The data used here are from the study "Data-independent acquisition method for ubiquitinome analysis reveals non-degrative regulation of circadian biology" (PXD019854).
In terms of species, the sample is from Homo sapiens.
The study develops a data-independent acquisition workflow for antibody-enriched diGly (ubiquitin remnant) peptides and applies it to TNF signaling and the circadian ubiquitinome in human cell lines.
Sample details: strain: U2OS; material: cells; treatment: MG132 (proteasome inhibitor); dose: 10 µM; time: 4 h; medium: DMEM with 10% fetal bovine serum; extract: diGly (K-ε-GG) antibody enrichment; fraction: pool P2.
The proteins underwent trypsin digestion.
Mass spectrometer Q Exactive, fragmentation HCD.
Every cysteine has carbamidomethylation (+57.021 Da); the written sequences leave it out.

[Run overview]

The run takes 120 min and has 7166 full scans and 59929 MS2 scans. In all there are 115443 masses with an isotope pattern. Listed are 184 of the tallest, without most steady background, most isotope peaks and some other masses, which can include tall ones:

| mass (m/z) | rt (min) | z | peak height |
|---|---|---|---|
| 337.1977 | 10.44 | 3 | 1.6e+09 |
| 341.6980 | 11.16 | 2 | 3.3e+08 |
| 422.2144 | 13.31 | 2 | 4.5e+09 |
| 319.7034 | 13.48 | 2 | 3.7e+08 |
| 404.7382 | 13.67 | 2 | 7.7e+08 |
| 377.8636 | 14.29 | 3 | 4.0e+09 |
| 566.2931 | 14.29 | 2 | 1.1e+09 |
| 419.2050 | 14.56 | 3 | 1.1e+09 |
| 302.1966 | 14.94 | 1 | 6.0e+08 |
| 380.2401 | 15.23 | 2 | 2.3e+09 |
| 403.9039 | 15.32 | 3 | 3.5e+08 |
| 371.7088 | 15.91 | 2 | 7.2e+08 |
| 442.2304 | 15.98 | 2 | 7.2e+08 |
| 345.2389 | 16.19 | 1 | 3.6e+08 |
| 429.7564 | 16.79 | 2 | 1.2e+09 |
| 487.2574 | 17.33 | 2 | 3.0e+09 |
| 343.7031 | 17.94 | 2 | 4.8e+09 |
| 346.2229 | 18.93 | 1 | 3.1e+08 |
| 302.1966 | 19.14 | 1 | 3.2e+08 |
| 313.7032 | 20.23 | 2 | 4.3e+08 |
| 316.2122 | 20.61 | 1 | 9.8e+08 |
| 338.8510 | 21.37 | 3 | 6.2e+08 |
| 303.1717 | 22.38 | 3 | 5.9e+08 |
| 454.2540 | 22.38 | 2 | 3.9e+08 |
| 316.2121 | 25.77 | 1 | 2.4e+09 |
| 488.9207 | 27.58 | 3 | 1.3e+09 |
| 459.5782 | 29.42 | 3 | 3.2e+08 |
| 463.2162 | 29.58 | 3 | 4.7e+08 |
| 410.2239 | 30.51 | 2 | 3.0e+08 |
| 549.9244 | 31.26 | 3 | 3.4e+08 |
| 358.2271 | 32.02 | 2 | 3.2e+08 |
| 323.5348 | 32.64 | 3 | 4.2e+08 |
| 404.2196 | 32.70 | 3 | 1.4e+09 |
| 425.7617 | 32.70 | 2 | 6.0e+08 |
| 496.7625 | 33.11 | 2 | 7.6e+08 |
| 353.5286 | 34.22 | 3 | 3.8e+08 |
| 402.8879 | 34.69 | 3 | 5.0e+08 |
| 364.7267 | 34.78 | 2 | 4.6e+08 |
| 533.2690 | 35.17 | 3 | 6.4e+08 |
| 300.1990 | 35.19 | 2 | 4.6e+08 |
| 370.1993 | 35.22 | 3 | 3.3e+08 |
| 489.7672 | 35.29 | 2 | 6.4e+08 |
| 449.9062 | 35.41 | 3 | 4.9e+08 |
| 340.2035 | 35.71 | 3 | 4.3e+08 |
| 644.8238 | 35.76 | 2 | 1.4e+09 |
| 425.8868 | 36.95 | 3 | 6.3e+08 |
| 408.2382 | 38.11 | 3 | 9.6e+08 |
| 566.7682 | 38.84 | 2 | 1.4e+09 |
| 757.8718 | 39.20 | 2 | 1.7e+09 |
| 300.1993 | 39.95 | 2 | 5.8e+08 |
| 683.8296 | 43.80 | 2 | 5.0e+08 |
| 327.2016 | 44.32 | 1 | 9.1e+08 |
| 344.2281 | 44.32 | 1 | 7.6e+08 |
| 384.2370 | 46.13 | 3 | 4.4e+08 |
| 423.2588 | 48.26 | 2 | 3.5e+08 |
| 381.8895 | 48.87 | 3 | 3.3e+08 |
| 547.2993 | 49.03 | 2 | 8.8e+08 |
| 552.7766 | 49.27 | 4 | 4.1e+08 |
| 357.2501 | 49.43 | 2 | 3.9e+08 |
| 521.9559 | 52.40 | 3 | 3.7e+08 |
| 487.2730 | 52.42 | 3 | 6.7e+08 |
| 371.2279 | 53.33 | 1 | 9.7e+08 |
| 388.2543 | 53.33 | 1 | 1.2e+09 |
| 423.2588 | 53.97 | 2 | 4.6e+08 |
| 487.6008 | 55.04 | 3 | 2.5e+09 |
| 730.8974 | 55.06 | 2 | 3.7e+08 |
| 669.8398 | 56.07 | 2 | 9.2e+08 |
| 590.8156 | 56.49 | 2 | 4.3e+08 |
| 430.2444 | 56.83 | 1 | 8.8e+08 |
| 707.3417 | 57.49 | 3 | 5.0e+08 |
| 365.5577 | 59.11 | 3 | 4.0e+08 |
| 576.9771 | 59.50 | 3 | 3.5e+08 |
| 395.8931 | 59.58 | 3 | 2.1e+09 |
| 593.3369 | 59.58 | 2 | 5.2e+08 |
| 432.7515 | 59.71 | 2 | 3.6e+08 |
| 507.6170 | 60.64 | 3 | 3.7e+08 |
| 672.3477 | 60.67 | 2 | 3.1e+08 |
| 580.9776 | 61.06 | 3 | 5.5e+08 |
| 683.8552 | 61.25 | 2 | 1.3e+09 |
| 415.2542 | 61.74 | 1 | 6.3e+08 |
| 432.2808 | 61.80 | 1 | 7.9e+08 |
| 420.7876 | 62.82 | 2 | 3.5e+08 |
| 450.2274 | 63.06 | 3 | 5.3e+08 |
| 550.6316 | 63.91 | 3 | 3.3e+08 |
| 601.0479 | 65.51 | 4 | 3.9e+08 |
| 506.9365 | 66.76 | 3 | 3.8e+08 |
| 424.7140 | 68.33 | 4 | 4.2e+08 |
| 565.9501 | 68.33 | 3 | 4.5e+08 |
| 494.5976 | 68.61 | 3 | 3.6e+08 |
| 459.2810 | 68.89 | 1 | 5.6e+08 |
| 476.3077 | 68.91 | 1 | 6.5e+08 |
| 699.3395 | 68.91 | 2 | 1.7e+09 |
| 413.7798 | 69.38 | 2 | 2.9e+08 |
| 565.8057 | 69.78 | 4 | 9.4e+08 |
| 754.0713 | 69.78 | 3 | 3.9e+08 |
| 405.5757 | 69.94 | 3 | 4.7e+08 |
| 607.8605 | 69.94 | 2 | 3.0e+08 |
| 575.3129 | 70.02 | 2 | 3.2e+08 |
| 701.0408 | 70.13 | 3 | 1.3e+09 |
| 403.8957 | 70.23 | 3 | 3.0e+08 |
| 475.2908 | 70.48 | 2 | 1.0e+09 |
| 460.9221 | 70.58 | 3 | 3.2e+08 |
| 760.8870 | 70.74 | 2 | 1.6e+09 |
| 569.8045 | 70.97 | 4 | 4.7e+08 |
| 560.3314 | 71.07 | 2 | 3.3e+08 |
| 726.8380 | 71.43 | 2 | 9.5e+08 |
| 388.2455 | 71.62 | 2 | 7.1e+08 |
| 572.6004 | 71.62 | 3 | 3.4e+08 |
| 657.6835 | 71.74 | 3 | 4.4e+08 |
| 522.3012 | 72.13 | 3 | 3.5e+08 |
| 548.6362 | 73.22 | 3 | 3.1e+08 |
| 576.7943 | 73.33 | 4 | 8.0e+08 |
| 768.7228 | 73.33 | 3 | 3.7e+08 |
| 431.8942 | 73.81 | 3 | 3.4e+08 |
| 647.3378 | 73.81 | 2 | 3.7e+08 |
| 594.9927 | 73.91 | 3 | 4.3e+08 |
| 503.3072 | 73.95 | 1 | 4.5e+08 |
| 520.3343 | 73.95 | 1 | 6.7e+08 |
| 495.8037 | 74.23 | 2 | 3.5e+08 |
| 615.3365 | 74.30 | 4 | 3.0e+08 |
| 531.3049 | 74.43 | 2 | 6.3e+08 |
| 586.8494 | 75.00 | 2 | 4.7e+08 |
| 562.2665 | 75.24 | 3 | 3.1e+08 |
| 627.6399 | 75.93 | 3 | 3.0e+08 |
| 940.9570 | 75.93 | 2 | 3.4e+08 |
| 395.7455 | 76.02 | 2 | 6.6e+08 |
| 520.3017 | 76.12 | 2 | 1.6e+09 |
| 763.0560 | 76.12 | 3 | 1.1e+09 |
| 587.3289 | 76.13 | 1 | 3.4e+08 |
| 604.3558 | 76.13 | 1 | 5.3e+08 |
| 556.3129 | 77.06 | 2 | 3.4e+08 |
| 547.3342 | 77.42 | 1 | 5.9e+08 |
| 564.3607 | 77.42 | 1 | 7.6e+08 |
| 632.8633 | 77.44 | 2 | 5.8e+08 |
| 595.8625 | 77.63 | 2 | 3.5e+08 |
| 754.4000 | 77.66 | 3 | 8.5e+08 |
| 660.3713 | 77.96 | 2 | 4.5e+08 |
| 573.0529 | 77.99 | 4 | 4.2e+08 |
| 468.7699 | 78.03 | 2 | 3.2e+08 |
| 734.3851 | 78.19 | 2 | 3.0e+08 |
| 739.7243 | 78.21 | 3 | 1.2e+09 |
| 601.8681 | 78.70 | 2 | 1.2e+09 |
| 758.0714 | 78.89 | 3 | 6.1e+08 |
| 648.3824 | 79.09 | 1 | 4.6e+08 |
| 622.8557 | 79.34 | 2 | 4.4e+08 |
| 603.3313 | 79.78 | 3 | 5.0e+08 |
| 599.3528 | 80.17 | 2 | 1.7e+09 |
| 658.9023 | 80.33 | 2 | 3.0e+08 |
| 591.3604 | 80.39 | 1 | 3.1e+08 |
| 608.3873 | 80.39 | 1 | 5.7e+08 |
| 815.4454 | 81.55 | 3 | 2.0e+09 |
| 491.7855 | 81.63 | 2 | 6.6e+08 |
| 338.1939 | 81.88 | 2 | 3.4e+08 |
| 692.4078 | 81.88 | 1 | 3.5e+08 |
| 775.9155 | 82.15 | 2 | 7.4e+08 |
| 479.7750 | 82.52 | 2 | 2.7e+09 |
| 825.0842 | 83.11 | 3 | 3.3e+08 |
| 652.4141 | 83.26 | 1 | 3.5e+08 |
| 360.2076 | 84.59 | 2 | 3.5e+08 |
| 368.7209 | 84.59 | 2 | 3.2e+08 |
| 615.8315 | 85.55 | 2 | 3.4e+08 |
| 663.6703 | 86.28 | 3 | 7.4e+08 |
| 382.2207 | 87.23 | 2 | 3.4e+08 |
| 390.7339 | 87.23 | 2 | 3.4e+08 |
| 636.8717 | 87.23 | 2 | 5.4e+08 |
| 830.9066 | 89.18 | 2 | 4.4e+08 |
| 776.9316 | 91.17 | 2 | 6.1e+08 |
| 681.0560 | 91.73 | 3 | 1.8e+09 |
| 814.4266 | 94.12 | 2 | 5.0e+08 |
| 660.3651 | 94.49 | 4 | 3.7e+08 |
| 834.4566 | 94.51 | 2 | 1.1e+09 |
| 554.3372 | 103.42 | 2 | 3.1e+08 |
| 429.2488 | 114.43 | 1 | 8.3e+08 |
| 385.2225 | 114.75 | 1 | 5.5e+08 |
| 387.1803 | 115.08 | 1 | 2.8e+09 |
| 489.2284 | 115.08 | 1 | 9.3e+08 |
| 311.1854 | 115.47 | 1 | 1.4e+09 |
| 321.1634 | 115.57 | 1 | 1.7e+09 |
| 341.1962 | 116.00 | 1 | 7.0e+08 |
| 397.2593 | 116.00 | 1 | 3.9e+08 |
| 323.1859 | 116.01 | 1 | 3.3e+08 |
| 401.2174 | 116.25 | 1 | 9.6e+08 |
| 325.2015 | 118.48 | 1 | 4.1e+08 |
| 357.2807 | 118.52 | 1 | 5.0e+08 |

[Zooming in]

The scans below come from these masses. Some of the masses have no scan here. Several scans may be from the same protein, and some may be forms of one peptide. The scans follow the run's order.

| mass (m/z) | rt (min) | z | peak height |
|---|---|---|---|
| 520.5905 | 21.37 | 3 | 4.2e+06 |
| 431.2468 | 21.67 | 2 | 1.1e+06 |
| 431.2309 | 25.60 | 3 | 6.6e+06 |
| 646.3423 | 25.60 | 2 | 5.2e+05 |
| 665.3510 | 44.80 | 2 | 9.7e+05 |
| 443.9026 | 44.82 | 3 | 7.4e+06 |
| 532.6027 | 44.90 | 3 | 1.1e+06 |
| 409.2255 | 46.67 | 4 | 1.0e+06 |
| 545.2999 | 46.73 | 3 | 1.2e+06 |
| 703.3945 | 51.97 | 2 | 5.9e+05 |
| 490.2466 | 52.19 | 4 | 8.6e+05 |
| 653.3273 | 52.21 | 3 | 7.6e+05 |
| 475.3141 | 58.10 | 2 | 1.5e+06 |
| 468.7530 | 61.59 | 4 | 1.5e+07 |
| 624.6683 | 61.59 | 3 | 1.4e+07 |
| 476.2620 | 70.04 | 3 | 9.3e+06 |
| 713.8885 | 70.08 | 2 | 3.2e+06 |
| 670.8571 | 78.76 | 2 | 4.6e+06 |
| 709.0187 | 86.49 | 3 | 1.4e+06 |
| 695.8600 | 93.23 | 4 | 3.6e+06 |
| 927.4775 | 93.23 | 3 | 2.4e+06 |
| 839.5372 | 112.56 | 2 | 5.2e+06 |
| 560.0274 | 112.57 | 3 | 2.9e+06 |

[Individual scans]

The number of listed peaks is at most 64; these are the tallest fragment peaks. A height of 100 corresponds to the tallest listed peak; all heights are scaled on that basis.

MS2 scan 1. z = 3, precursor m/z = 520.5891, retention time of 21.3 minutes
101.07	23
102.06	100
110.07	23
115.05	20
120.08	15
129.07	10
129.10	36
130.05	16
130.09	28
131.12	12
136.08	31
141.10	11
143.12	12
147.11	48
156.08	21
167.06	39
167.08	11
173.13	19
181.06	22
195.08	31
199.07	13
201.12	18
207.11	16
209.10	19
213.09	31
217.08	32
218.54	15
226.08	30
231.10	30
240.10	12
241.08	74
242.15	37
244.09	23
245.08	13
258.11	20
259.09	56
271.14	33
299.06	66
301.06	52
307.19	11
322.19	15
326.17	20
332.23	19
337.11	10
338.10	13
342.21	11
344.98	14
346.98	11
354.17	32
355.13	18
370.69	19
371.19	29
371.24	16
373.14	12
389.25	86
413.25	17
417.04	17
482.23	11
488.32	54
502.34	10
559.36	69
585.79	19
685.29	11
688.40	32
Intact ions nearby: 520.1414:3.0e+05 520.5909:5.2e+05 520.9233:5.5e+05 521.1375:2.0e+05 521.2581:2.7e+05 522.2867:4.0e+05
Assigned peaks: y_1 (147.11); y_2 (389.25); y_3 (488.32); y_4 (559.36); y_5 (688.40); b_2 (259.09); y_1-H2O (129.10); y_1-NH3 (130.09); y_2-H2O (371.24); y_9-H2O^2+ (585.79); b_2-H2O (241.08); b_3-H2O (354.17); b_4-H2O (482.23); a_1 (102.06); a_2 (231.10); internal-ENE-H2O (355.13); internal-EIQ (371.19); internal-ENE (373.14); internal-AVK(+114.04) (413.25); imm(Q) (101.07)
Best hit: EEIQENEEAVK(+114.04)K
Confidence in the match: 99%

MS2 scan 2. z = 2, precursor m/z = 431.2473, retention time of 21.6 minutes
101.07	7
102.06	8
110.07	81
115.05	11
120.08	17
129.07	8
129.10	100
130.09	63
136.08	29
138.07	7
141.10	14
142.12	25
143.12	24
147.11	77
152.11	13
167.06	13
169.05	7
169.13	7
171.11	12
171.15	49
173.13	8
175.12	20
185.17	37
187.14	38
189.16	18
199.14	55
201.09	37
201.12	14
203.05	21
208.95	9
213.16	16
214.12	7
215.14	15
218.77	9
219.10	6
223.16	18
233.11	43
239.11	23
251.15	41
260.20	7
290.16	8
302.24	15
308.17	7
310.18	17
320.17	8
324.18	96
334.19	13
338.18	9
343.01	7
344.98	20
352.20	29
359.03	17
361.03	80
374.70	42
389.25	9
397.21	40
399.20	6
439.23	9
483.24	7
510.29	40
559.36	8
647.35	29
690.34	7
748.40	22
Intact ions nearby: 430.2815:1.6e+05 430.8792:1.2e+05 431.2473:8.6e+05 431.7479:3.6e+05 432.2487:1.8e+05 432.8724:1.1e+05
Assigned peaks: y_1 (147.11); y_2 (310.18); y_3 (397.21); y_4 (510.29); y_5 (647.35); y_5^2+ (324.18); y_6 (748.40); y_6^2+ (374.70); b_2 (215.14); b_3 (352.20); y_1-H2O (129.10); y_1-NH3 (130.09); b_3-H2O (334.19); a_2 (187.14); internal-LS-CO (173.13); internal-LS (201.12); internal-HL-CO (223.16); internal-TH (239.11); internal-HL (251.15); internal-HLS-H2O (320.17); internal-HLS (338.18); internal-THLS (439.23); imm(H) (110.07); imm(Y) (136.08)
Best hit: LTHLSYK
Confidence in the match: 99%

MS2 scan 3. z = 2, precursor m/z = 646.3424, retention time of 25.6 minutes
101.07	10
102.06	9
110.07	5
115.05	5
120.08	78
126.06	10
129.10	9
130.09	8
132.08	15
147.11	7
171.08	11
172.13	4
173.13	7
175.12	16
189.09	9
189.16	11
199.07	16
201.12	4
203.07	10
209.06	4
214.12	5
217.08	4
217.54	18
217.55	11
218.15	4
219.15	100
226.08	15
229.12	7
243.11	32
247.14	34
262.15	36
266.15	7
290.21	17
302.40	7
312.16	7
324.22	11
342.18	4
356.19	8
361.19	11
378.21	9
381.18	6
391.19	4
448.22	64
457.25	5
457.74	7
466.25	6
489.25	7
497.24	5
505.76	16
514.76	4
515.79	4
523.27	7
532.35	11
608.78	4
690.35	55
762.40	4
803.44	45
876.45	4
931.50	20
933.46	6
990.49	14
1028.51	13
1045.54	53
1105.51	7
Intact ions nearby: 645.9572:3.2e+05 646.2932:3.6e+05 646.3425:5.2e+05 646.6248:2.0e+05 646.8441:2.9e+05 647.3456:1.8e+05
Assigned peaks: y_1 (175.12); y_2 (262.15); y_3 (391.19); y_4 (448.22); y_5 (690.35); y_6 (803.44); y_7 (931.50); y_7^2+ (466.25); y_8 (1045.54); y_8^2+ (523.27); b_2 (247.14); b_3 (361.19); b_4 (489.25); y_7-H2O^2+ (457.25); y_7-NH3^2+ (457.74); y_8-NH3 (1028.51); y_8-NH3^2+ (514.76); a_2 (219.15); internal-ES-CO (189.09); internal-ES-H2O (199.07); internal-VN (214.12); internal-ES (217.08); internal-NQ (243.11); internal-VNQ (342.18); internal-NQL (356.19); imm(Q) (101.07); imm(E) (102.06); imm(F) (120.08)
Best hit: FVNQLK(+114.04)GESR
Confidence in the match: 99%

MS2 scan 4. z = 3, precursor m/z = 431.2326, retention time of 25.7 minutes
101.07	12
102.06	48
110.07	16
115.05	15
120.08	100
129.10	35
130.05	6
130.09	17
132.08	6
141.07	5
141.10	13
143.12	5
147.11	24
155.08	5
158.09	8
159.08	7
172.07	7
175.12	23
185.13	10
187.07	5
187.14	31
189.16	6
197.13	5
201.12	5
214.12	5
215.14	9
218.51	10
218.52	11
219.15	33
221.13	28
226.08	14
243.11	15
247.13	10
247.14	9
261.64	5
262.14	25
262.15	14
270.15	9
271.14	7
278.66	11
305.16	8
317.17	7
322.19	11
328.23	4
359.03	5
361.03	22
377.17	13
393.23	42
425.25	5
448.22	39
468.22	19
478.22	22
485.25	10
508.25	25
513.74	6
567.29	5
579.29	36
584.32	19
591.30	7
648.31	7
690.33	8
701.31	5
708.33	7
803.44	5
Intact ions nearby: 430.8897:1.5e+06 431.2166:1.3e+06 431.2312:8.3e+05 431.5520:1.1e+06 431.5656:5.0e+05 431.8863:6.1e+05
Same neutral mass as scan 3, at another charge and at about the same time. Shared peaks include scan 3's b_2, y_1, y_2, y_4 and y_6.
Assigned peaks: y_1 (175.12); y_2 (262.15); y_4 (448.22); y_6 (803.44); b_2 (247.14); y_1-NH3 (158.09); b_5-H2O (584.32); a_2 (219.15); imm(Q) (101.07); imm(E) (102.06); imm(F) (120.08)
Best hit: FVNQLK(+114.04)GESR
Confidence in the match: 95%

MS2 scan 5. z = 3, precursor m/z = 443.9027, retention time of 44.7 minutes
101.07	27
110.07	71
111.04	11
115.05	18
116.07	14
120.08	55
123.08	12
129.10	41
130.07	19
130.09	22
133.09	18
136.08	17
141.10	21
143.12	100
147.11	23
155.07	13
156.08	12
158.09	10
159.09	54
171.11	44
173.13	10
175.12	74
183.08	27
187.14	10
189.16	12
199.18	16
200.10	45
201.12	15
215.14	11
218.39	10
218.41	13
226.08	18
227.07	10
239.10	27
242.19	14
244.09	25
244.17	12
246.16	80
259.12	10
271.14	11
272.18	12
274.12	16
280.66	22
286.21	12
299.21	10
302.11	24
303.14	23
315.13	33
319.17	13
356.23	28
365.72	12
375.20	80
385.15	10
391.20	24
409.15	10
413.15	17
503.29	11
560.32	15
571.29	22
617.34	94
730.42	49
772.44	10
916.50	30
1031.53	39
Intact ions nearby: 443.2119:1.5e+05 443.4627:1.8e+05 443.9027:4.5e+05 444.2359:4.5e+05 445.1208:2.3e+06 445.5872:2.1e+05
Assigned peaks: y_1 (175.12); y_2 (246.16); y_3 (375.20); y_4 (617.34); y_5 (730.42); y_5^2+ (365.72); y_6 (916.50); y_7 (1031.53); b_2 (171.11); y_1-NH3 (158.09); y_8-H2O^2+ (571.29); a_2 (143.12); internal-AQ (200.10); internal-QD (244.09); internal-DW-CO (274.12); internal-DW (302.11); internal-AQD (315.13); internal-LK(+114.04) (356.23); imm(Q) (101.07); imm(W) (159.09)
Best hit: VAQDWLK(+114.04)EAR
Confidence in the match: 99%

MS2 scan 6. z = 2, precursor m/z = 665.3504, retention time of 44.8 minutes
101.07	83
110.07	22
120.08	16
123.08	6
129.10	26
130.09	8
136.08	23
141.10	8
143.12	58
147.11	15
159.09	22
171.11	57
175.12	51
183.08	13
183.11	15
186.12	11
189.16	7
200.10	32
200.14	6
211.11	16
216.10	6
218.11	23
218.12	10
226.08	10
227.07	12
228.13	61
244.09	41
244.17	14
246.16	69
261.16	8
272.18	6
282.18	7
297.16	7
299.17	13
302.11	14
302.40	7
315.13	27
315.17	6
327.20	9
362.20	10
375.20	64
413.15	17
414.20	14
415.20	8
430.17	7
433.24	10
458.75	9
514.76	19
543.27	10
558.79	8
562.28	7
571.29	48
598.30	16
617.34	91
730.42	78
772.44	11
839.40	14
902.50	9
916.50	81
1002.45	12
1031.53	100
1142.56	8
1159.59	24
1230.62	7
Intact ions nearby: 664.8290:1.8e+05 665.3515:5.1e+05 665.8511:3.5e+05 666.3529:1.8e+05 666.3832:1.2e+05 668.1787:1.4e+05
Same neutral mass as scan 5, at another charge and at about the same time. Shared peaks include scan 5's b_2, y_1, y_2, y_3, y_4, y_5, y_6 and y_7.
Assigned peaks: y_1 (175.12); y_2 (246.16); y_3 (375.20); y_4 (617.34); y_5 (730.42); y_6 (916.50); y_6^2+ (458.75); y_7 (1031.53); y_8 (1159.59); y_9 (1230.62); b_2 (171.11); b_3 (299.17); b_4 (414.20); y_8-NH3 (1142.56); y_8-H2O^2+ (571.29); a_2 (143.12); internal-AQ (200.10); internal-QD-CO (216.10); internal-QD (244.09); internal-DW (302.11); internal-AQD (315.13); internal-DWL (415.20); internal-QDW (430.17); imm(Q) (101.07); imm(W) (159.09)
Best hit: VAQDWLK(+114.04)EAR
Confidence in the match: 99%

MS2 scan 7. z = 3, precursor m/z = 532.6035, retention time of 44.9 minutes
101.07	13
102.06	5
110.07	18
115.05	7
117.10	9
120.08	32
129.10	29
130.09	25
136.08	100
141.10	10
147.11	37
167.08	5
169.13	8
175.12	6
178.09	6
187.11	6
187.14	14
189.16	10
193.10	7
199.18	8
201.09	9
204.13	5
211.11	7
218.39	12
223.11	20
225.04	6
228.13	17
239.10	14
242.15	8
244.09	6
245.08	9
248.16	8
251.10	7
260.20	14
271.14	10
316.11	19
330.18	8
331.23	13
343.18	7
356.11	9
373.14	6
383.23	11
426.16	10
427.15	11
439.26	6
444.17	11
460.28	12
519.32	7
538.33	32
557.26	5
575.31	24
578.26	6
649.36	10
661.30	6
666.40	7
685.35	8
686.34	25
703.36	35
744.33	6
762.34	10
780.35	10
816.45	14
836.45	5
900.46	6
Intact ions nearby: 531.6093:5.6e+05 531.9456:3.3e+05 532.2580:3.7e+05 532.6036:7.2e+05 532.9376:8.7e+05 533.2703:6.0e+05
Assigned peaks: y_1 (147.11); y_2 (260.20); y_3 (331.23); y_4 (460.28); y_5 (575.31); y_6 (703.36); y_7 (816.45); b_4 (578.26); b_6 (780.35); y_1-H2O (129.10); y_1-NH3 (130.09); y_6-H2O (685.35); y_6-NH3 (686.34); y_6-H2O^2+ (343.18); b_5-H2O (661.30); b_6-H2O (762.34); a_2 (330.18); internal-EA (201.09); internal-LQ (242.15); internal-QD (244.09); internal-DE (245.08); internal-DEA (316.11); internal-QDE (373.14); internal-QDEA (444.17); imm(Q) (101.07); imm(E) (102.06); imm(Y) (136.08)
Best hit: DK(+114.04)GYTTLQDEAIK
Confidence in the match: 99%

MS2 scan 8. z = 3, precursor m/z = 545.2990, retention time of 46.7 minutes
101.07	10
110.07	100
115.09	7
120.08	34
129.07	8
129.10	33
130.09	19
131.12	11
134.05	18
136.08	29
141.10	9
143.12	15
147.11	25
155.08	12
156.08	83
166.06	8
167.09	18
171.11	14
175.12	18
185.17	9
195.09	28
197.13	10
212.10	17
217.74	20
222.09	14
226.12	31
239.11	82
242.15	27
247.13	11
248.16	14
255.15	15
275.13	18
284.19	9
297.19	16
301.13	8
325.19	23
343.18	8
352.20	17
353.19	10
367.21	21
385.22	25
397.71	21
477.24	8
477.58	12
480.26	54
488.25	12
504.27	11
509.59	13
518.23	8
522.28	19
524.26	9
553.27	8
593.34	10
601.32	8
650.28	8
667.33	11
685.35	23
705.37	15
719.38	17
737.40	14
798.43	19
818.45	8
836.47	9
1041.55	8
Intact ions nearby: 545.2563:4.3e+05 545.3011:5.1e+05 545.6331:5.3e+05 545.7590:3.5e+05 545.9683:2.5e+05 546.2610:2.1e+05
Assigned peaks: y_1 (147.11); y_2 (248.16); y_3 (385.22); y_4 (522.28); y_5 (685.35); y_5^2+ (343.18); y_6 (798.43); y_9 (1041.55); b_2 (239.11); b_3 (352.20); b_4 (480.26); b_5 (593.34); b_7 (737.40); b_8 (836.47); y_1-H2O (129.10); y_1-NH3 (130.09); y_3-H2O (367.21); y_4-H2O (504.27); y_5-H2O (667.33); b_7-H2O (719.38); b_8-H2O (818.45); internal-LG-CO (143.12); internal-LG (171.11); internal-LQ (242.15); internal-HH-CO (247.13); internal-HH (275.13); internal-YH (301.13); imm(Q) (101.07); imm(H) (110.07); imm(Y) (136.08)
Best hit: THLQLGSVLYHHTK
Confidence in the match: 99%

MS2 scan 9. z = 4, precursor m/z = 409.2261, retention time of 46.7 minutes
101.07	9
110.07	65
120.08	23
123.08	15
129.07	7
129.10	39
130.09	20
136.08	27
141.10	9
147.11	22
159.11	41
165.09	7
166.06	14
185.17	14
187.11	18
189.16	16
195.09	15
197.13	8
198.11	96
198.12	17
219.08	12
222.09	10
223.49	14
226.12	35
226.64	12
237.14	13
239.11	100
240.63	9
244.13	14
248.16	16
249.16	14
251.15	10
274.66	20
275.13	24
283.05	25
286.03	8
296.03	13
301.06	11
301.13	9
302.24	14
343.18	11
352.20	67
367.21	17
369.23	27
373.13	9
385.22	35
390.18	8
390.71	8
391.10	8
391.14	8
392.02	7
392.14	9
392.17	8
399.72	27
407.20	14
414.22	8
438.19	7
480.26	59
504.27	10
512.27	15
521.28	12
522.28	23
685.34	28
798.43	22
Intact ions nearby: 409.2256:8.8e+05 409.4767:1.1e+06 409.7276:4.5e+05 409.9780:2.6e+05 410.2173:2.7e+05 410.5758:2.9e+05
Same neutral mass as scan 8, in a different charge state and at about the same time. Shared peaks include scan 8's b_4, y_1, y_2, y_3, y_4, y_5, y_5^2+ and y_6.
Assigned peaks: y_1 (147.11); y_2 (248.16); y_3 (385.22); y_4 (522.28); y_5 (685.34); y_5^2+ (343.18); y_6 (798.43); y_6^2+ (399.72); y_9^2+ (521.28); b_2 (239.11); b_3 (352.20); b_4 (480.26); b_4^2+ (240.63); y_1-H2O (129.10); y_1-NH3 (130.09); y_3-H2O (367.21); y_4-H2O (504.27); y_6-H2O^2+ (390.71); y_9-H2O^2+ (512.27); internal-SV-CO (159.11); internal-SV (187.11); internal-GSV-H2O (226.12); internal-GSV (244.13); internal-HL (251.15); internal-HH (275.13); internal-YH (301.13); internal-LYH (414.22); internal-YHH (438.19); imm(Q) (101.07); imm(H) (110.07); imm(Y) (136.08)
Best hit: THLQLGSVLYHHTK
Confidence in the match: 99%

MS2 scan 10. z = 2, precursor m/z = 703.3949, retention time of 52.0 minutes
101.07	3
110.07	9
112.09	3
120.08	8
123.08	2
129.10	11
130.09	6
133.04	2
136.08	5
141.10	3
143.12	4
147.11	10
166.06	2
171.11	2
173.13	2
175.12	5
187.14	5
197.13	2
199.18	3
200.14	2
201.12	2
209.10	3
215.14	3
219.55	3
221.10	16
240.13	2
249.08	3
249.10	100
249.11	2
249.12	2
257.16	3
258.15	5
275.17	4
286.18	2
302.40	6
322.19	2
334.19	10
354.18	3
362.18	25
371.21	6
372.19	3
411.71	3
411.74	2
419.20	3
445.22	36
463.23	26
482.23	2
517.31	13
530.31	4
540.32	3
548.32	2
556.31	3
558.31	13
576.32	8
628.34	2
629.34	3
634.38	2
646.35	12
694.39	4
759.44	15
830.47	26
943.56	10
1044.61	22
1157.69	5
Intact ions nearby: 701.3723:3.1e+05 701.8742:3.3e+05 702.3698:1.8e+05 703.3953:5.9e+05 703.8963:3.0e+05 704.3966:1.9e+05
Assigned peaks: y_1 (147.11); y_2 (275.17); y_3 (517.31); y_4 (646.35); y_5 (759.44); y_6 (830.47); y_7 (943.56); y_8 (1044.61); y_9 (1157.69); b_2 (249.10); b_3 (362.18); b_4 (463.23); b_5 (576.32); y_1-H2O (129.10); y_1-NH3 (130.09); y_2-H2O (257.16); y_2-NH3 (258.15); y_4-H2O (628.34); b_4-H2O (445.22); b_5-H2O (558.31); b_6-H2O (629.34); a_2 (221.10); a_3 (334.19); a_5 (548.32); prec-H2O^2+ (694.39); internal-IT-CO (187.14); internal-IT-H2O (197.13); internal-IT (215.14); internal-TLA (286.18); internal-EK(+114.04)-H2O (354.18); internal-K(+114.04)Q (371.21); internal-EK(+114.04) (372.19); internal-ALEK(+114.04) (556.31); imm(Q) (101.07); imm(H) (110.07)
Best hit: (-17.03)-QHITLALEK(+114.04)QK
Confidence in the match: 99%

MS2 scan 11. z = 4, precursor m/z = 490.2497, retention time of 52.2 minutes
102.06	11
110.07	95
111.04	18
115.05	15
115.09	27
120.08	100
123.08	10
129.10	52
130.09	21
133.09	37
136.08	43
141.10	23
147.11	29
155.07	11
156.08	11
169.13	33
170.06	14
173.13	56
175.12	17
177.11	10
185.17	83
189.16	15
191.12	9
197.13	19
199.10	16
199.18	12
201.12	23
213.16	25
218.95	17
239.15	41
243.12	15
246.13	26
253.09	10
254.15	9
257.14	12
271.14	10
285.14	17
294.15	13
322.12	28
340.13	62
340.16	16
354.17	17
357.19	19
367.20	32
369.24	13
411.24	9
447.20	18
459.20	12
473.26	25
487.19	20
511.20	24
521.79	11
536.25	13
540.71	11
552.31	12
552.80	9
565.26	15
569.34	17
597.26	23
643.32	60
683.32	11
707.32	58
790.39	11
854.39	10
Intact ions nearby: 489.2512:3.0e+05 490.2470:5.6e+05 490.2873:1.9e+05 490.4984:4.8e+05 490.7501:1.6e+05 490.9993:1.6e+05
Assigned peaks: y_1 (147.11); y_2 (294.15); y_4 (511.20); y_6 (707.32); y_6^2+ (354.17); y_7 (854.39); y_10^2+ (597.26); b_2 (213.16); b_4 (569.34); b_9^2+ (552.80); y_1-H2O (129.10); y_1-NH3 (130.09); y_4-CH4SO (447.20); y_6-CH4SO (643.32); y_7-CH4SO (790.39); y_10-CH4SO^2+ (565.26); b_4-NH3 (552.31); a_2 (185.17); internal-PVG (254.15); internal-SDH-H2O (322.12); internal-SDH (340.13); internal-SDHF (487.19); internal-PVSDH (536.25); internal-PVSDHF (683.32); imm(H) (110.07); imm(F) (120.08)
Best hit: VIK(+114.04)NPVSDHFPVGCM(+15.99)K
Confidence in the match: 90%

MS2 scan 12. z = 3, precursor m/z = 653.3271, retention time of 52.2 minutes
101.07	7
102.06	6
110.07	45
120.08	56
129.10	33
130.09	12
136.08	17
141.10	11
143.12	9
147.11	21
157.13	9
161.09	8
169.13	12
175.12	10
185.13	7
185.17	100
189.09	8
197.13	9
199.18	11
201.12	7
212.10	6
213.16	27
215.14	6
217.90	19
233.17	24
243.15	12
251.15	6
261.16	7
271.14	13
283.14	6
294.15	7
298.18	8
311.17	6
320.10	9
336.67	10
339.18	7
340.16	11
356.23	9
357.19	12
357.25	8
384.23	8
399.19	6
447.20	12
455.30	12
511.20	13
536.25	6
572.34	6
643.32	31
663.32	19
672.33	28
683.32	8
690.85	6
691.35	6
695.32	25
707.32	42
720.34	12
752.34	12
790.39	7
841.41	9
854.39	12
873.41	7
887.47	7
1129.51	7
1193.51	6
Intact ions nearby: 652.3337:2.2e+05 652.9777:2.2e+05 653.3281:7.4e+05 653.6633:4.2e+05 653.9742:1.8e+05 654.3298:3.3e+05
The same neutral mass as scan 11, at another charge and at about the same time. Recurring here: scan 11's b_2, y_1, y_2, y_4, y_6 and y_7.
Assigned peaks: y_1 (147.11); y_2 (294.15); y_4 (511.20); y_6 (707.32); y_7 (854.39); y_10 (1193.51); y_12^2+ (695.32); y_13^2+ (752.34); y_14^2+ (873.41); b_2 (213.16); b_3 (455.30); y_1-H2O (129.10); y_1-NH3 (130.09); y_4-CH4SO (447.20); y_6-CH4SO (643.32); y_7-CH4SO (790.39); y_10-CH4SO (1129.51); y_12-CH4SO^2+ (663.32); y_13-CH4SO^2+ (720.34); y_14-CH4SO^2+ (841.41); a_2 (185.17); internal-PV-CO (169.13); internal-PV (197.13); internal-NP (212.10); internal-NPV (311.17); internal-IK(+114.04) (356.23); internal-K(+114.04)N (357.19); internal-PVSD (399.19); internal-PVSDH (536.25); internal-PVSDHF (683.32); imm(H) (110.07); imm(F) (120.08)
Best hit: VIK(+114.04)NPVSDHFPVGCM(+15.99)K
Confidence in the match: 99%

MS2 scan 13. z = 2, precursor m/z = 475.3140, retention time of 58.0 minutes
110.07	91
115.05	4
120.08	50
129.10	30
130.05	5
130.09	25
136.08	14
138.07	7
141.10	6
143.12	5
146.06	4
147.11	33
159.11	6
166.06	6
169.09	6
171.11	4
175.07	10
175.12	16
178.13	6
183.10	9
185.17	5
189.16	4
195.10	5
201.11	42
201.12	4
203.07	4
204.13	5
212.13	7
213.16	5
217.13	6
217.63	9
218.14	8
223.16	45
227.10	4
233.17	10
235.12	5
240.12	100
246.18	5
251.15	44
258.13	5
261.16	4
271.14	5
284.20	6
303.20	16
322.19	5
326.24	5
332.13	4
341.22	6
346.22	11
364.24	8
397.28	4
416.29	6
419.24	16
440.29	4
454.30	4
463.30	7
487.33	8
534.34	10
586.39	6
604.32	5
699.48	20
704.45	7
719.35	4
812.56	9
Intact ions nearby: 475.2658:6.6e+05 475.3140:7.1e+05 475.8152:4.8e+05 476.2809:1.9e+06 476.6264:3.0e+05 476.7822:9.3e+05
Assigned peaks: y_1 (147.11); y_2 (246.18); y_3 (303.20); y_4 (416.29); y_5 (487.33); y_6 (586.39); y_7 (699.48); y_8 (812.56); b_2 (251.15); b_3 (364.24); b_4 (463.30); b_5 (534.34); b_7 (704.45); y_1-H2O (129.10); y_1-NH3 (130.09); b_3-H2O (346.22); a_2 (223.16); internal-VA-CO (143.12); internal-VA (171.11); internal-IV-CO (185.17); internal-IV (213.16); internal-IVA (284.20); internal-LIV (326.24); internal-VAIG (341.22); internal-LIVA (397.28); imm(H) (110.07)
Best hit: HLIVAIGVK
Confidence in the match: 99%

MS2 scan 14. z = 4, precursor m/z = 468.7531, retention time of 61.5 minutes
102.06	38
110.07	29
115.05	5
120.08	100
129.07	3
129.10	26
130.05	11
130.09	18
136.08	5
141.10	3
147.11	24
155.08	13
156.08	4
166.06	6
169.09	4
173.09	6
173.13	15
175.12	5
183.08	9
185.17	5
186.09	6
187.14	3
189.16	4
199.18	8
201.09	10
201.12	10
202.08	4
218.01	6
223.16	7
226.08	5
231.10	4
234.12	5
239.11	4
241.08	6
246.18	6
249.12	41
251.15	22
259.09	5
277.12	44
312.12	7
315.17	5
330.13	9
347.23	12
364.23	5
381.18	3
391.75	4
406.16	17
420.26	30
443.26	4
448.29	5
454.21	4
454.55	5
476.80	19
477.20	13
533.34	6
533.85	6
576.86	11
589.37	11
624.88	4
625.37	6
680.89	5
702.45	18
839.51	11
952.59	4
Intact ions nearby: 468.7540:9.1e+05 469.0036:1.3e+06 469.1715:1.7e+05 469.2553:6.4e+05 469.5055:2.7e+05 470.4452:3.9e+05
Assigned peaks: y_1 (147.11); y_2 (246.18); y_3 (347.23); y_4 (589.37); y_5 (702.45); y_6 (839.51); y_6^2+ (420.26); y_7 (952.59); y_7^2+ (476.80); y_8^2+ (533.34); y_9^2+ (576.86); b_2 (277.12); b_3 (406.16); b_4 (477.20); y_1-H2O (129.10); y_1-NH3 (130.09); y_10-H2O^2+ (624.88); y_10-NH3^2+ (625.37); a_2 (249.12); internal-EA-CO (173.09); internal-SL-CO (173.13); internal-EA-H2O (183.08); internal-EA (201.09); internal-SL (201.12); internal-NS (202.08); internal-LH-CO (223.16); internal-EE-CO (231.10); internal-EE-H2O (241.08); internal-LH (251.15); internal-EE (259.09); internal-EEA-H2O (312.12); internal-NSL (315.17); internal-EEA (330.13); internal-LLH (364.23); internal-K(+114.04)TV (443.26); imm(E) (102.06); imm(H) (110.07); imm(F) (120.08); y_8^2+ isotope (533.85)
Best hit: FEEAENSLLHLK(+114.04)TVK
Confidence in the match: 99%

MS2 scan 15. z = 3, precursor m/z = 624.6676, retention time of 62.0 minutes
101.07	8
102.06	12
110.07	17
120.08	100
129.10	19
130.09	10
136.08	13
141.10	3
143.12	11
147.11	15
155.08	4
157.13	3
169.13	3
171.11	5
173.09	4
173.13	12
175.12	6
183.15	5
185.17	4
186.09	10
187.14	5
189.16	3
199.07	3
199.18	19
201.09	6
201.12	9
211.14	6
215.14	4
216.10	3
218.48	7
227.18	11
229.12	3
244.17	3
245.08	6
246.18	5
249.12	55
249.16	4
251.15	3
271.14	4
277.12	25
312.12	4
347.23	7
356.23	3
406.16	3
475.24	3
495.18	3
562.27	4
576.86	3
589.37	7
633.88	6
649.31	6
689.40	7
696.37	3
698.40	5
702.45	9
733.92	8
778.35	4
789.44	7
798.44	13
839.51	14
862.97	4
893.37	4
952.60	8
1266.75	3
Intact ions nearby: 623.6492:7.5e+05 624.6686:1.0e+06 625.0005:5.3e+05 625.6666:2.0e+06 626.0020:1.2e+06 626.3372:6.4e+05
Same neutral mass as scan 14, at another charge. The peaks in common include that scan's y_1, y_2, y_3, y_4, y_5, y_6, y_7 and y_9^2+.
Assigned peaks: y_1 (147.11); y_2 (246.18); y_3 (347.23); y_4 (589.37); y_5 (702.45); y_6 (839.51); y_7 (952.60); y_9^2+ (576.86); y_10 (1266.75); y_10^2+ (633.88); y_11^2+ (698.40); y_12^2+ (733.92); y_13^2+ (798.44); y_14^2+ (862.97); b_2 (277.12); b_3 (406.16); y_1-H2O (129.10); y_1-NH3 (130.09); y_11-H2O^2+ (689.40); y_13-H2O^2+ (789.44); a_2 (249.12); internal-EA-CO (173.09); internal-SL-CO (173.13); internal-LL-CO (199.18); internal-EA (201.09); internal-SL (201.12); internal-LL (227.18); internal-LH (251.15); internal-LK(+114.04) (356.23); imm(E) (102.06); imm(H) (110.07); imm(F) (120.08)
Best hit: FEEAENSLLHLK(+114.04)TVK
Confidence in the match: 99%

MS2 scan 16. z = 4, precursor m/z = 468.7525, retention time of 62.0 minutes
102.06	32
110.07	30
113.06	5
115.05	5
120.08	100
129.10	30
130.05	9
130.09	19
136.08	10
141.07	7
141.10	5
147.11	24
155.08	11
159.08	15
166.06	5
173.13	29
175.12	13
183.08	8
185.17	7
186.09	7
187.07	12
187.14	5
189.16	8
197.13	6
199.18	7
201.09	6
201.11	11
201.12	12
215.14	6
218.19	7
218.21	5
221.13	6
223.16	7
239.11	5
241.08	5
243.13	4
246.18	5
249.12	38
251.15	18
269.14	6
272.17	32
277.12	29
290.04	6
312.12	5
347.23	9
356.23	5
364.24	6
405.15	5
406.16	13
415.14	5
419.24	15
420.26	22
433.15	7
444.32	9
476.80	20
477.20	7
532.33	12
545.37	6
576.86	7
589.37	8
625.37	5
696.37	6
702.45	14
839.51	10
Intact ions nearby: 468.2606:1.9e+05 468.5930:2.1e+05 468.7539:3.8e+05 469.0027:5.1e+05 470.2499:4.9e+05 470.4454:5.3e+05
Same neutral mass as scan 15, in a different charge state and at about the same time. The peaks in common include that scan's b_3, y_1, y_2, y_3, y_4, y_5, y_6 and y_9^2+.
Assigned peaks: y_1 (147.11); y_2 (246.18); y_3 (347.23); y_4 (589.37); y_4^3+ (197.13); y_5 (702.45); y_6 (839.51); y_6^2+ (420.26); y_7^2+ (476.80); y_9^2+ (576.86); b_2 (277.12); b_3 (406.16); b_4 (477.20); y_1-H2O (129.10); y_1-NH3 (130.09); y_10-NH3^2+ (625.37); a_2 (249.12); internal-SL-CO (173.13); internal-EA-H2O (183.08); internal-EA (201.09); internal-SL (201.12); internal-LH-CO (223.16); internal-LH (251.15); internal-LK(+114.04) (356.23); internal-LLH (364.24); imm(E) (102.06); imm(H) (110.07); imm(F) (120.08)
Best hit: FEEAENSLLHLK(+114.04)TVK
Confidence in the match: 99%

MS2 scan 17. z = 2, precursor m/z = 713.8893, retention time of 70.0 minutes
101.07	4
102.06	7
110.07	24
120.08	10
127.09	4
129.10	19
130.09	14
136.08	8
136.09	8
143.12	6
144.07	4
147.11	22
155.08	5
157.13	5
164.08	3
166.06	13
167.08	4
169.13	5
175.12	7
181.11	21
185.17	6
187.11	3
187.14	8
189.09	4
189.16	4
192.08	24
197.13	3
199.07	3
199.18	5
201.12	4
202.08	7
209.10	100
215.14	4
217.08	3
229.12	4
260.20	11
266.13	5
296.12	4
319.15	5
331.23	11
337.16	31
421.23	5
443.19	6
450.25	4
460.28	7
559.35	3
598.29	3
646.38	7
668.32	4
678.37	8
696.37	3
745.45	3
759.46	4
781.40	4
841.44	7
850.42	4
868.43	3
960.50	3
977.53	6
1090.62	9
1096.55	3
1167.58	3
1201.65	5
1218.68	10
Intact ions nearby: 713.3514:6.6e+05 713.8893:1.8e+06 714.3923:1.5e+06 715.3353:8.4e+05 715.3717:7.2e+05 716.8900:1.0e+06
Assigned peaks: y_1 (147.11); y_2 (260.20); y_3 (331.23); y_4 (460.28); y_5 (559.35); y_6 (646.38); y_7 (759.46); y_8 (977.53); y_9 (1090.62); y_10 (1218.68); y_11^2+ (678.37); b_2 (209.10); b_3 (337.16); b_4 (450.25); b_5 (668.32); b_6 (781.40); b_7 (868.43); b_9 (1096.55); b_10 (1167.58); y_1-H2O (129.10); y_1-NH3 (130.09); y_8-NH3 (960.50); y_10-NH3 (1201.65); b_3-H2O (319.15); b_7-H2O (850.42); a_2 (181.11); internal-SV (187.11); internal-LS (201.12); internal-VE (229.12); internal-HQ (266.13); imm(Q) (101.07); imm(E) (102.06); imm(H) (110.07)
Best hit: AHQLW(+31.99)LSVEALK
Confidence in the match: 90%

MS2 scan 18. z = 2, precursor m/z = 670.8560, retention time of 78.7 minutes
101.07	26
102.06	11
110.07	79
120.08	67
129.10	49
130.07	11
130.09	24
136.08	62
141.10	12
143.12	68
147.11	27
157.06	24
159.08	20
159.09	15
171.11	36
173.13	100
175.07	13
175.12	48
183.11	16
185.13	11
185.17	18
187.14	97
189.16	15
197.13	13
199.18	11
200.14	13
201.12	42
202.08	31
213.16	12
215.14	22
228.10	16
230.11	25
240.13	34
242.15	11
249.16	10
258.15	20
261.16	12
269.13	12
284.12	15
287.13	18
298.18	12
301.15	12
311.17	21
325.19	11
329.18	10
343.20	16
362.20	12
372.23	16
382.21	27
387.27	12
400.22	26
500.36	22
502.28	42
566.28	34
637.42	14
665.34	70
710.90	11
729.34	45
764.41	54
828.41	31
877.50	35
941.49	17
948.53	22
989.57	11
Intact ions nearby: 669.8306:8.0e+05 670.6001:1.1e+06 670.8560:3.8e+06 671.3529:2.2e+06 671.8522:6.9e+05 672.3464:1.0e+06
Assigned peaks: y_1 (175.12); y_4 (566.28); y_5 (729.34); y_6 (828.41); y_7 (941.49); b_2 (171.11); b_3 (258.15); b_4 (329.18); b_5 (400.22); y_4-CH4SO (502.28); y_5-CH4SO (665.34); y_6-CH4SO (764.41); y_7-CH4SO (877.50); y_8-CH4SO (948.53); b_3-H2O (240.13); b_4-H2O (311.17); b_5-H2O (382.21); a_2 (143.12); a_5 (372.23); internal-SAA (230.11); internal-ISAA (343.20); imm(F) (120.08); imm(Y) (136.08)
Best hit: GISAALVYPFM(+15.99)R
Confidence in the match: 99%

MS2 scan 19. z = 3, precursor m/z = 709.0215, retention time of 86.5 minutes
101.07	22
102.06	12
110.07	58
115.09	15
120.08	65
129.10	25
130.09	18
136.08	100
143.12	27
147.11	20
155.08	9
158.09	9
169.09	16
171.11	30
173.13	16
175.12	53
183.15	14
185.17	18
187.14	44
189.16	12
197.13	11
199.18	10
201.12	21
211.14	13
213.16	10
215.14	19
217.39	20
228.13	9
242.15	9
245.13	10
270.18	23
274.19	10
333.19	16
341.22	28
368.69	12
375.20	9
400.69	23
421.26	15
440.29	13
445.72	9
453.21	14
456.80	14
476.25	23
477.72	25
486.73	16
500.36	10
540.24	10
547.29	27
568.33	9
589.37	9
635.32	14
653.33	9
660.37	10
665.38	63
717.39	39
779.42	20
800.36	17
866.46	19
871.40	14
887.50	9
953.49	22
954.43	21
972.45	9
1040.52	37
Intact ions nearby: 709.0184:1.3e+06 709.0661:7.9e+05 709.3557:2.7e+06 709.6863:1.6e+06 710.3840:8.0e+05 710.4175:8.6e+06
Assigned peaks: y_1 (175.12); y_2 (274.19); y_3 (421.26); y_4 (568.33); y_5 (665.38); y_5^2+ (333.19); y_6 (779.42); y_7 (866.46); y_8 (953.49); y_9 (1040.52); b_4 (453.21); b_5 (540.24); b_6 (653.33); b_7 (800.36); b_7^2+ (400.69); b_8 (871.40); b_9 (972.45); b_9^2+ (486.73); y_1-NH3 (158.09); b_6-H2O (635.32); b_9-H2O^2+ (477.72); internal-SL-CO (173.13); internal-TL-CO (187.14); internal-TL-H2O (197.13); internal-SL (201.12); internal-TL (215.14); internal-PF (245.13); imm(H) (110.07); imm(F) (120.08)
Best hit: DSLHSLM(+15.99)ATLSSSNPFFVR
Confidence in the match: 99%

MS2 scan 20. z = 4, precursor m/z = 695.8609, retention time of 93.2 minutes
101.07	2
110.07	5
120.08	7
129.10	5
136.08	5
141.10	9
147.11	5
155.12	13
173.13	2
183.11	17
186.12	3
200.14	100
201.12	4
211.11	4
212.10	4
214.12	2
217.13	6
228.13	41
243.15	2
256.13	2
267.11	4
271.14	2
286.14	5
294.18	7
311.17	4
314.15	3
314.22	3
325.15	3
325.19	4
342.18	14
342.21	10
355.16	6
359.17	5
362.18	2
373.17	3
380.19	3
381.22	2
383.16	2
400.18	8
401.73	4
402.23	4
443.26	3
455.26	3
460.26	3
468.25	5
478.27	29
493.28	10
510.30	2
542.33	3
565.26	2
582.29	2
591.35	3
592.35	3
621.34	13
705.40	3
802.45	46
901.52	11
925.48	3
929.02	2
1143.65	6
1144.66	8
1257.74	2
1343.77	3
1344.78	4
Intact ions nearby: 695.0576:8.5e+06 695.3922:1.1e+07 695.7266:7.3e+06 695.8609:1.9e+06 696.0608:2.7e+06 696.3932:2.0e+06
Assigned peaks: y_1 (147.11); y_2 (294.18); y_5 (592.35); y_8 (925.48); b_2 (267.11); b_3 (380.19); b_4 (493.28); b_5 (621.34); b_5^2+ (311.17); y_1-H2O (129.10); b_3-H2O (362.18); imm(Q) (101.07); imm(H) (110.07); imm(F) (120.08); imm(Y) (136.08)
Best hit: HELLQPFNVLYEK(+114.04)EGEFVAQFK selected as M+1
Confidence in the match: 90%

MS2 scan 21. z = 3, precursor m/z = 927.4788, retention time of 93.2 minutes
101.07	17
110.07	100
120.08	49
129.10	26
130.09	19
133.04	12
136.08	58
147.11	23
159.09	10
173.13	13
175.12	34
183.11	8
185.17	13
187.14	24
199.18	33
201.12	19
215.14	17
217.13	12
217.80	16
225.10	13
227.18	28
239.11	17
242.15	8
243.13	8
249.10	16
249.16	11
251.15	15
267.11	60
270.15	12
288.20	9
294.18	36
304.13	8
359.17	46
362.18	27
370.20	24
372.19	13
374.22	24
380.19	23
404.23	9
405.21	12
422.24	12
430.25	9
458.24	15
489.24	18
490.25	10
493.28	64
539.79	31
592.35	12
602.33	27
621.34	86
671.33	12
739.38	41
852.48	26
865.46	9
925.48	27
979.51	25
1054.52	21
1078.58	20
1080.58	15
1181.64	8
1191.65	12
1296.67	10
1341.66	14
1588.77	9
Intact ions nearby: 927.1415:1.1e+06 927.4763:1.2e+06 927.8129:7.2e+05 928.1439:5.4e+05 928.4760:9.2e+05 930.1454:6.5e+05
Assigned peaks: y_1 (147.11); y_2 (294.18); y_3 (422.24); y_5 (592.35); y_8 (925.48); y_9 (1054.52); y_10 (1296.67); y_12 (1588.77); b_2 (267.11); b_3 (380.19); b_4 (493.28); b_5 (621.34); b_7 (865.46); b_8 (979.51); b_8^2+ (490.25); b_9 (1078.58); b_9^2+ (539.79); b_10 (1191.65); y_1-H2O (129.10); y_1-NH3 (130.09); y_3-H2O (404.23); y_3-NH3 (405.21); b_2-H2O (249.10); b_3-H2O (362.18); a_2 (239.11); internal-LL-CO (199.18); internal-EL-CO (215.14); internal-LL (227.18); internal-LQ (242.15); internal-EL (243.13); internal-PFN (359.17); internal-EK(+114.04) (372.19); internal-PFNV (458.24); imm(Q) (101.07); imm(H) (110.07); imm(F) (120.08); imm(Y) (136.08)
Best hit: HELLQPFNVLYEK(+114.04)EGEFVAQFK selected as M+1
Confidence in the match: 99%

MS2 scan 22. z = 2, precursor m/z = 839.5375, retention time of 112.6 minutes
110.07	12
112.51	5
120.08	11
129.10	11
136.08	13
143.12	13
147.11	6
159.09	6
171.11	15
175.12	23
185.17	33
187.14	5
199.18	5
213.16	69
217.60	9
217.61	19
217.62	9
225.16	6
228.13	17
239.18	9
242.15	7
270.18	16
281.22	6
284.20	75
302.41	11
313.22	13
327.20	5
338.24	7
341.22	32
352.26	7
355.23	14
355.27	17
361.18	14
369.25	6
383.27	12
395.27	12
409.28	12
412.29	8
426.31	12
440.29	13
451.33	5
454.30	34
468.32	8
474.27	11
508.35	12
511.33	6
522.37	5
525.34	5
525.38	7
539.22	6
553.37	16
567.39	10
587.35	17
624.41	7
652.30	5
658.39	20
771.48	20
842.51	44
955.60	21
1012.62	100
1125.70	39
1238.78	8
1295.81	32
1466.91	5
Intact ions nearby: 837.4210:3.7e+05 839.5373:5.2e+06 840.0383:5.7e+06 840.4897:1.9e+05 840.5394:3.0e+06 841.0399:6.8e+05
Assigned peaks: y_1 (175.12); y_3 (361.18); y_4 (474.27); y_5 (587.35); y_6 (658.39); y_7 (771.48); y_8 (842.51); y_9 (955.60); y_10 (1012.62); y_11 (1125.70); y_12 (1238.78); y_13 (1295.81); b_2 (213.16); b_3 (284.20); b_4 (383.27); b_5 (440.29); b_6 (553.37); a_2 (185.17); a_4 (355.27); a_5 (412.29); a_6 (525.38); internal-VA-CO (143.12); internal-VA (171.11); internal-AVG (228.13); internal-GIA (242.15); internal-VAV (270.18); internal-VAVG (327.20); internal-AVGL (341.22); internal-LGIA (355.23); internal-IALA (369.25)
Best hit: LVAVGLLGIALALLGER
Confidence in the match: 99%

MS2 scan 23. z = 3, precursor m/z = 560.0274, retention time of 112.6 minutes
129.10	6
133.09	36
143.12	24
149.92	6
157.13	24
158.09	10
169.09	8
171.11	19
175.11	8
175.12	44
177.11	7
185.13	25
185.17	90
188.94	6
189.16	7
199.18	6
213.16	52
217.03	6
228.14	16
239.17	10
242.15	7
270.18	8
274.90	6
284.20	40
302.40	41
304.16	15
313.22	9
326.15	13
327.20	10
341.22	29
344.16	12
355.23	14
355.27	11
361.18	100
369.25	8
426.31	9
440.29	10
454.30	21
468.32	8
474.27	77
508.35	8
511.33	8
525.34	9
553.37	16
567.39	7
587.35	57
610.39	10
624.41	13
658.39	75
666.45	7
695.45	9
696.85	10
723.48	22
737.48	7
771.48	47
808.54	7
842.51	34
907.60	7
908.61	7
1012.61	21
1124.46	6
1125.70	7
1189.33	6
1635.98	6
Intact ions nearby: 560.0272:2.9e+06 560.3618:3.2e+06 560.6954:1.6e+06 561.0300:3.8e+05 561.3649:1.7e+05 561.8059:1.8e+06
The same neutral mass as scan 22, in a different charge state and at about the same time. Recurring here: scan 22's y_3, y_4, y_5, y_6, y_7, y_8, y_10 and y_11.
Assigned peaks: y_1 (175.12); y_2 (304.16); y_3 (361.18); y_4 (474.27); y_5 (587.35); y_6 (658.39); y_7 (771.48); y_8 (842.51); y_10 (1012.61); y_11 (1125.70); b_2 (213.16); b_3 (284.20); b_5 (440.29); b_6 (553.37); b_7 (666.45); b_8 (723.48); b_10 (907.60); y_1-NH3 (158.09); y_3-NH3 (344.16); a_2 (185.17); internal-VA-CO (143.12); internal-IA-CO (157.13); internal-VA (171.11); internal-IA (185.13); internal-AVG (228.14); internal-GIA (242.15); internal-VAV (270.18); internal-VAVG (327.20); internal-AVGL (341.22); internal-LGIA (355.23); internal-IALA (369.25); b_10 isotope (908.61)
Best hit: LVAVGLLGIALALLGER
Confidence in the match: 99%

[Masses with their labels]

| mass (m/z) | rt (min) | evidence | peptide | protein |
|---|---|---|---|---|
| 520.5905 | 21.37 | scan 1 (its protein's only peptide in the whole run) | EEIQENEEAVK(+114.04)K | TERF2IP (rests on one peptide) |
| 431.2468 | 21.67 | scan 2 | LTHLSYK | LRATD2 |
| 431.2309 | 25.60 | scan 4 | FVNQLK(+114.04)GESR | IMMT |
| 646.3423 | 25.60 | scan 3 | FVNQLK(+114.04)GESR | IMMT |
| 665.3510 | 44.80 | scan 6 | VAQDWLK(+114.04)EAR | IMMT |
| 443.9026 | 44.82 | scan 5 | VAQDWLK(+114.04)EAR | IMMT |
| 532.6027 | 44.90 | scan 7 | DK(+114.04)GYTTLQDEAIK | MYO10 |
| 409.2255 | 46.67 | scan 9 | THLQLGSVLYHHTK | MAU2 |
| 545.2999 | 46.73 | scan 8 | THLQLGSVLYHHTK | MAU2 |
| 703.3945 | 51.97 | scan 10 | (-17.03)-QHITLALEK(+114.04)QK | IMMT |
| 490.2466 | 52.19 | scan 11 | VIK(+114.04)NPVSDHFPVGCM(+15.99)K | EMG1 |
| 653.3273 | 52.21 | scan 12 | VIK(+114.04)NPVSDHFPVGCM(+15.99)K | EMG1 |
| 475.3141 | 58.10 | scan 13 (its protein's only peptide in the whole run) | HLIVAIGVK | CWF19L2 (rests on one peptide) |
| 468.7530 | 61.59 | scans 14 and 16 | FEEAENSLLHLK(+114.04)TVK | PON2 |
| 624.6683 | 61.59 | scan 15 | FEEAENSLLHLK(+114.04)TVK | PON2 |
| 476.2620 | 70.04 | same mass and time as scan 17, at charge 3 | AHQLW(+31.99)LSVEALK | IMMT |
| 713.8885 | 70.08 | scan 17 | AHQLW(+31.99)LSVEALK | IMMT |
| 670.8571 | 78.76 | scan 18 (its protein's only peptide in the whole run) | GISAALVYPFM(+15.99)R | DENND2B (rests on one peptide) |
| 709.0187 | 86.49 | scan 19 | DSLHSLM(+15.99)ATLSSSNPFFVR | MYO10 |
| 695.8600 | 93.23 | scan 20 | HELLQPFNVLYEK(+114.04)EGEFVAQFK selected as M+1 | PA2G4 |
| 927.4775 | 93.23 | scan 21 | HELLQPFNVLYEK(+114.04)EGEFVAQFK selected as M+1 | PA2G4 |
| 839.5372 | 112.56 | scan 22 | LVAVGLLGIALALLGER | PON2 |
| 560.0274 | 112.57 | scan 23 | LVAVGLLGIALALLGER | PON2 |

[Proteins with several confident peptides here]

- Scans 3, 4, 5, 6, 10 and 17: 4 peptides of MICOS complex subunit MIC60 (IMMT, Q16891). These scans cover residues 428-438, 566-577, 709-718 and 720-729 of its 758 residues.
- Scans 7 and 19: 2 peptides of Unconventional myosin-X (MYO10, Q9HD67). These scans cover residues 617-635 and 1559-1571 of its 2058 residues.
- Scans 14, 15, 16, 22 and 23: 2 peptides of Serum paraoxonase/arylesterase 2 (PON2, Q15165). These scans cover residues 4-20 and 145-159 of its 354 residues.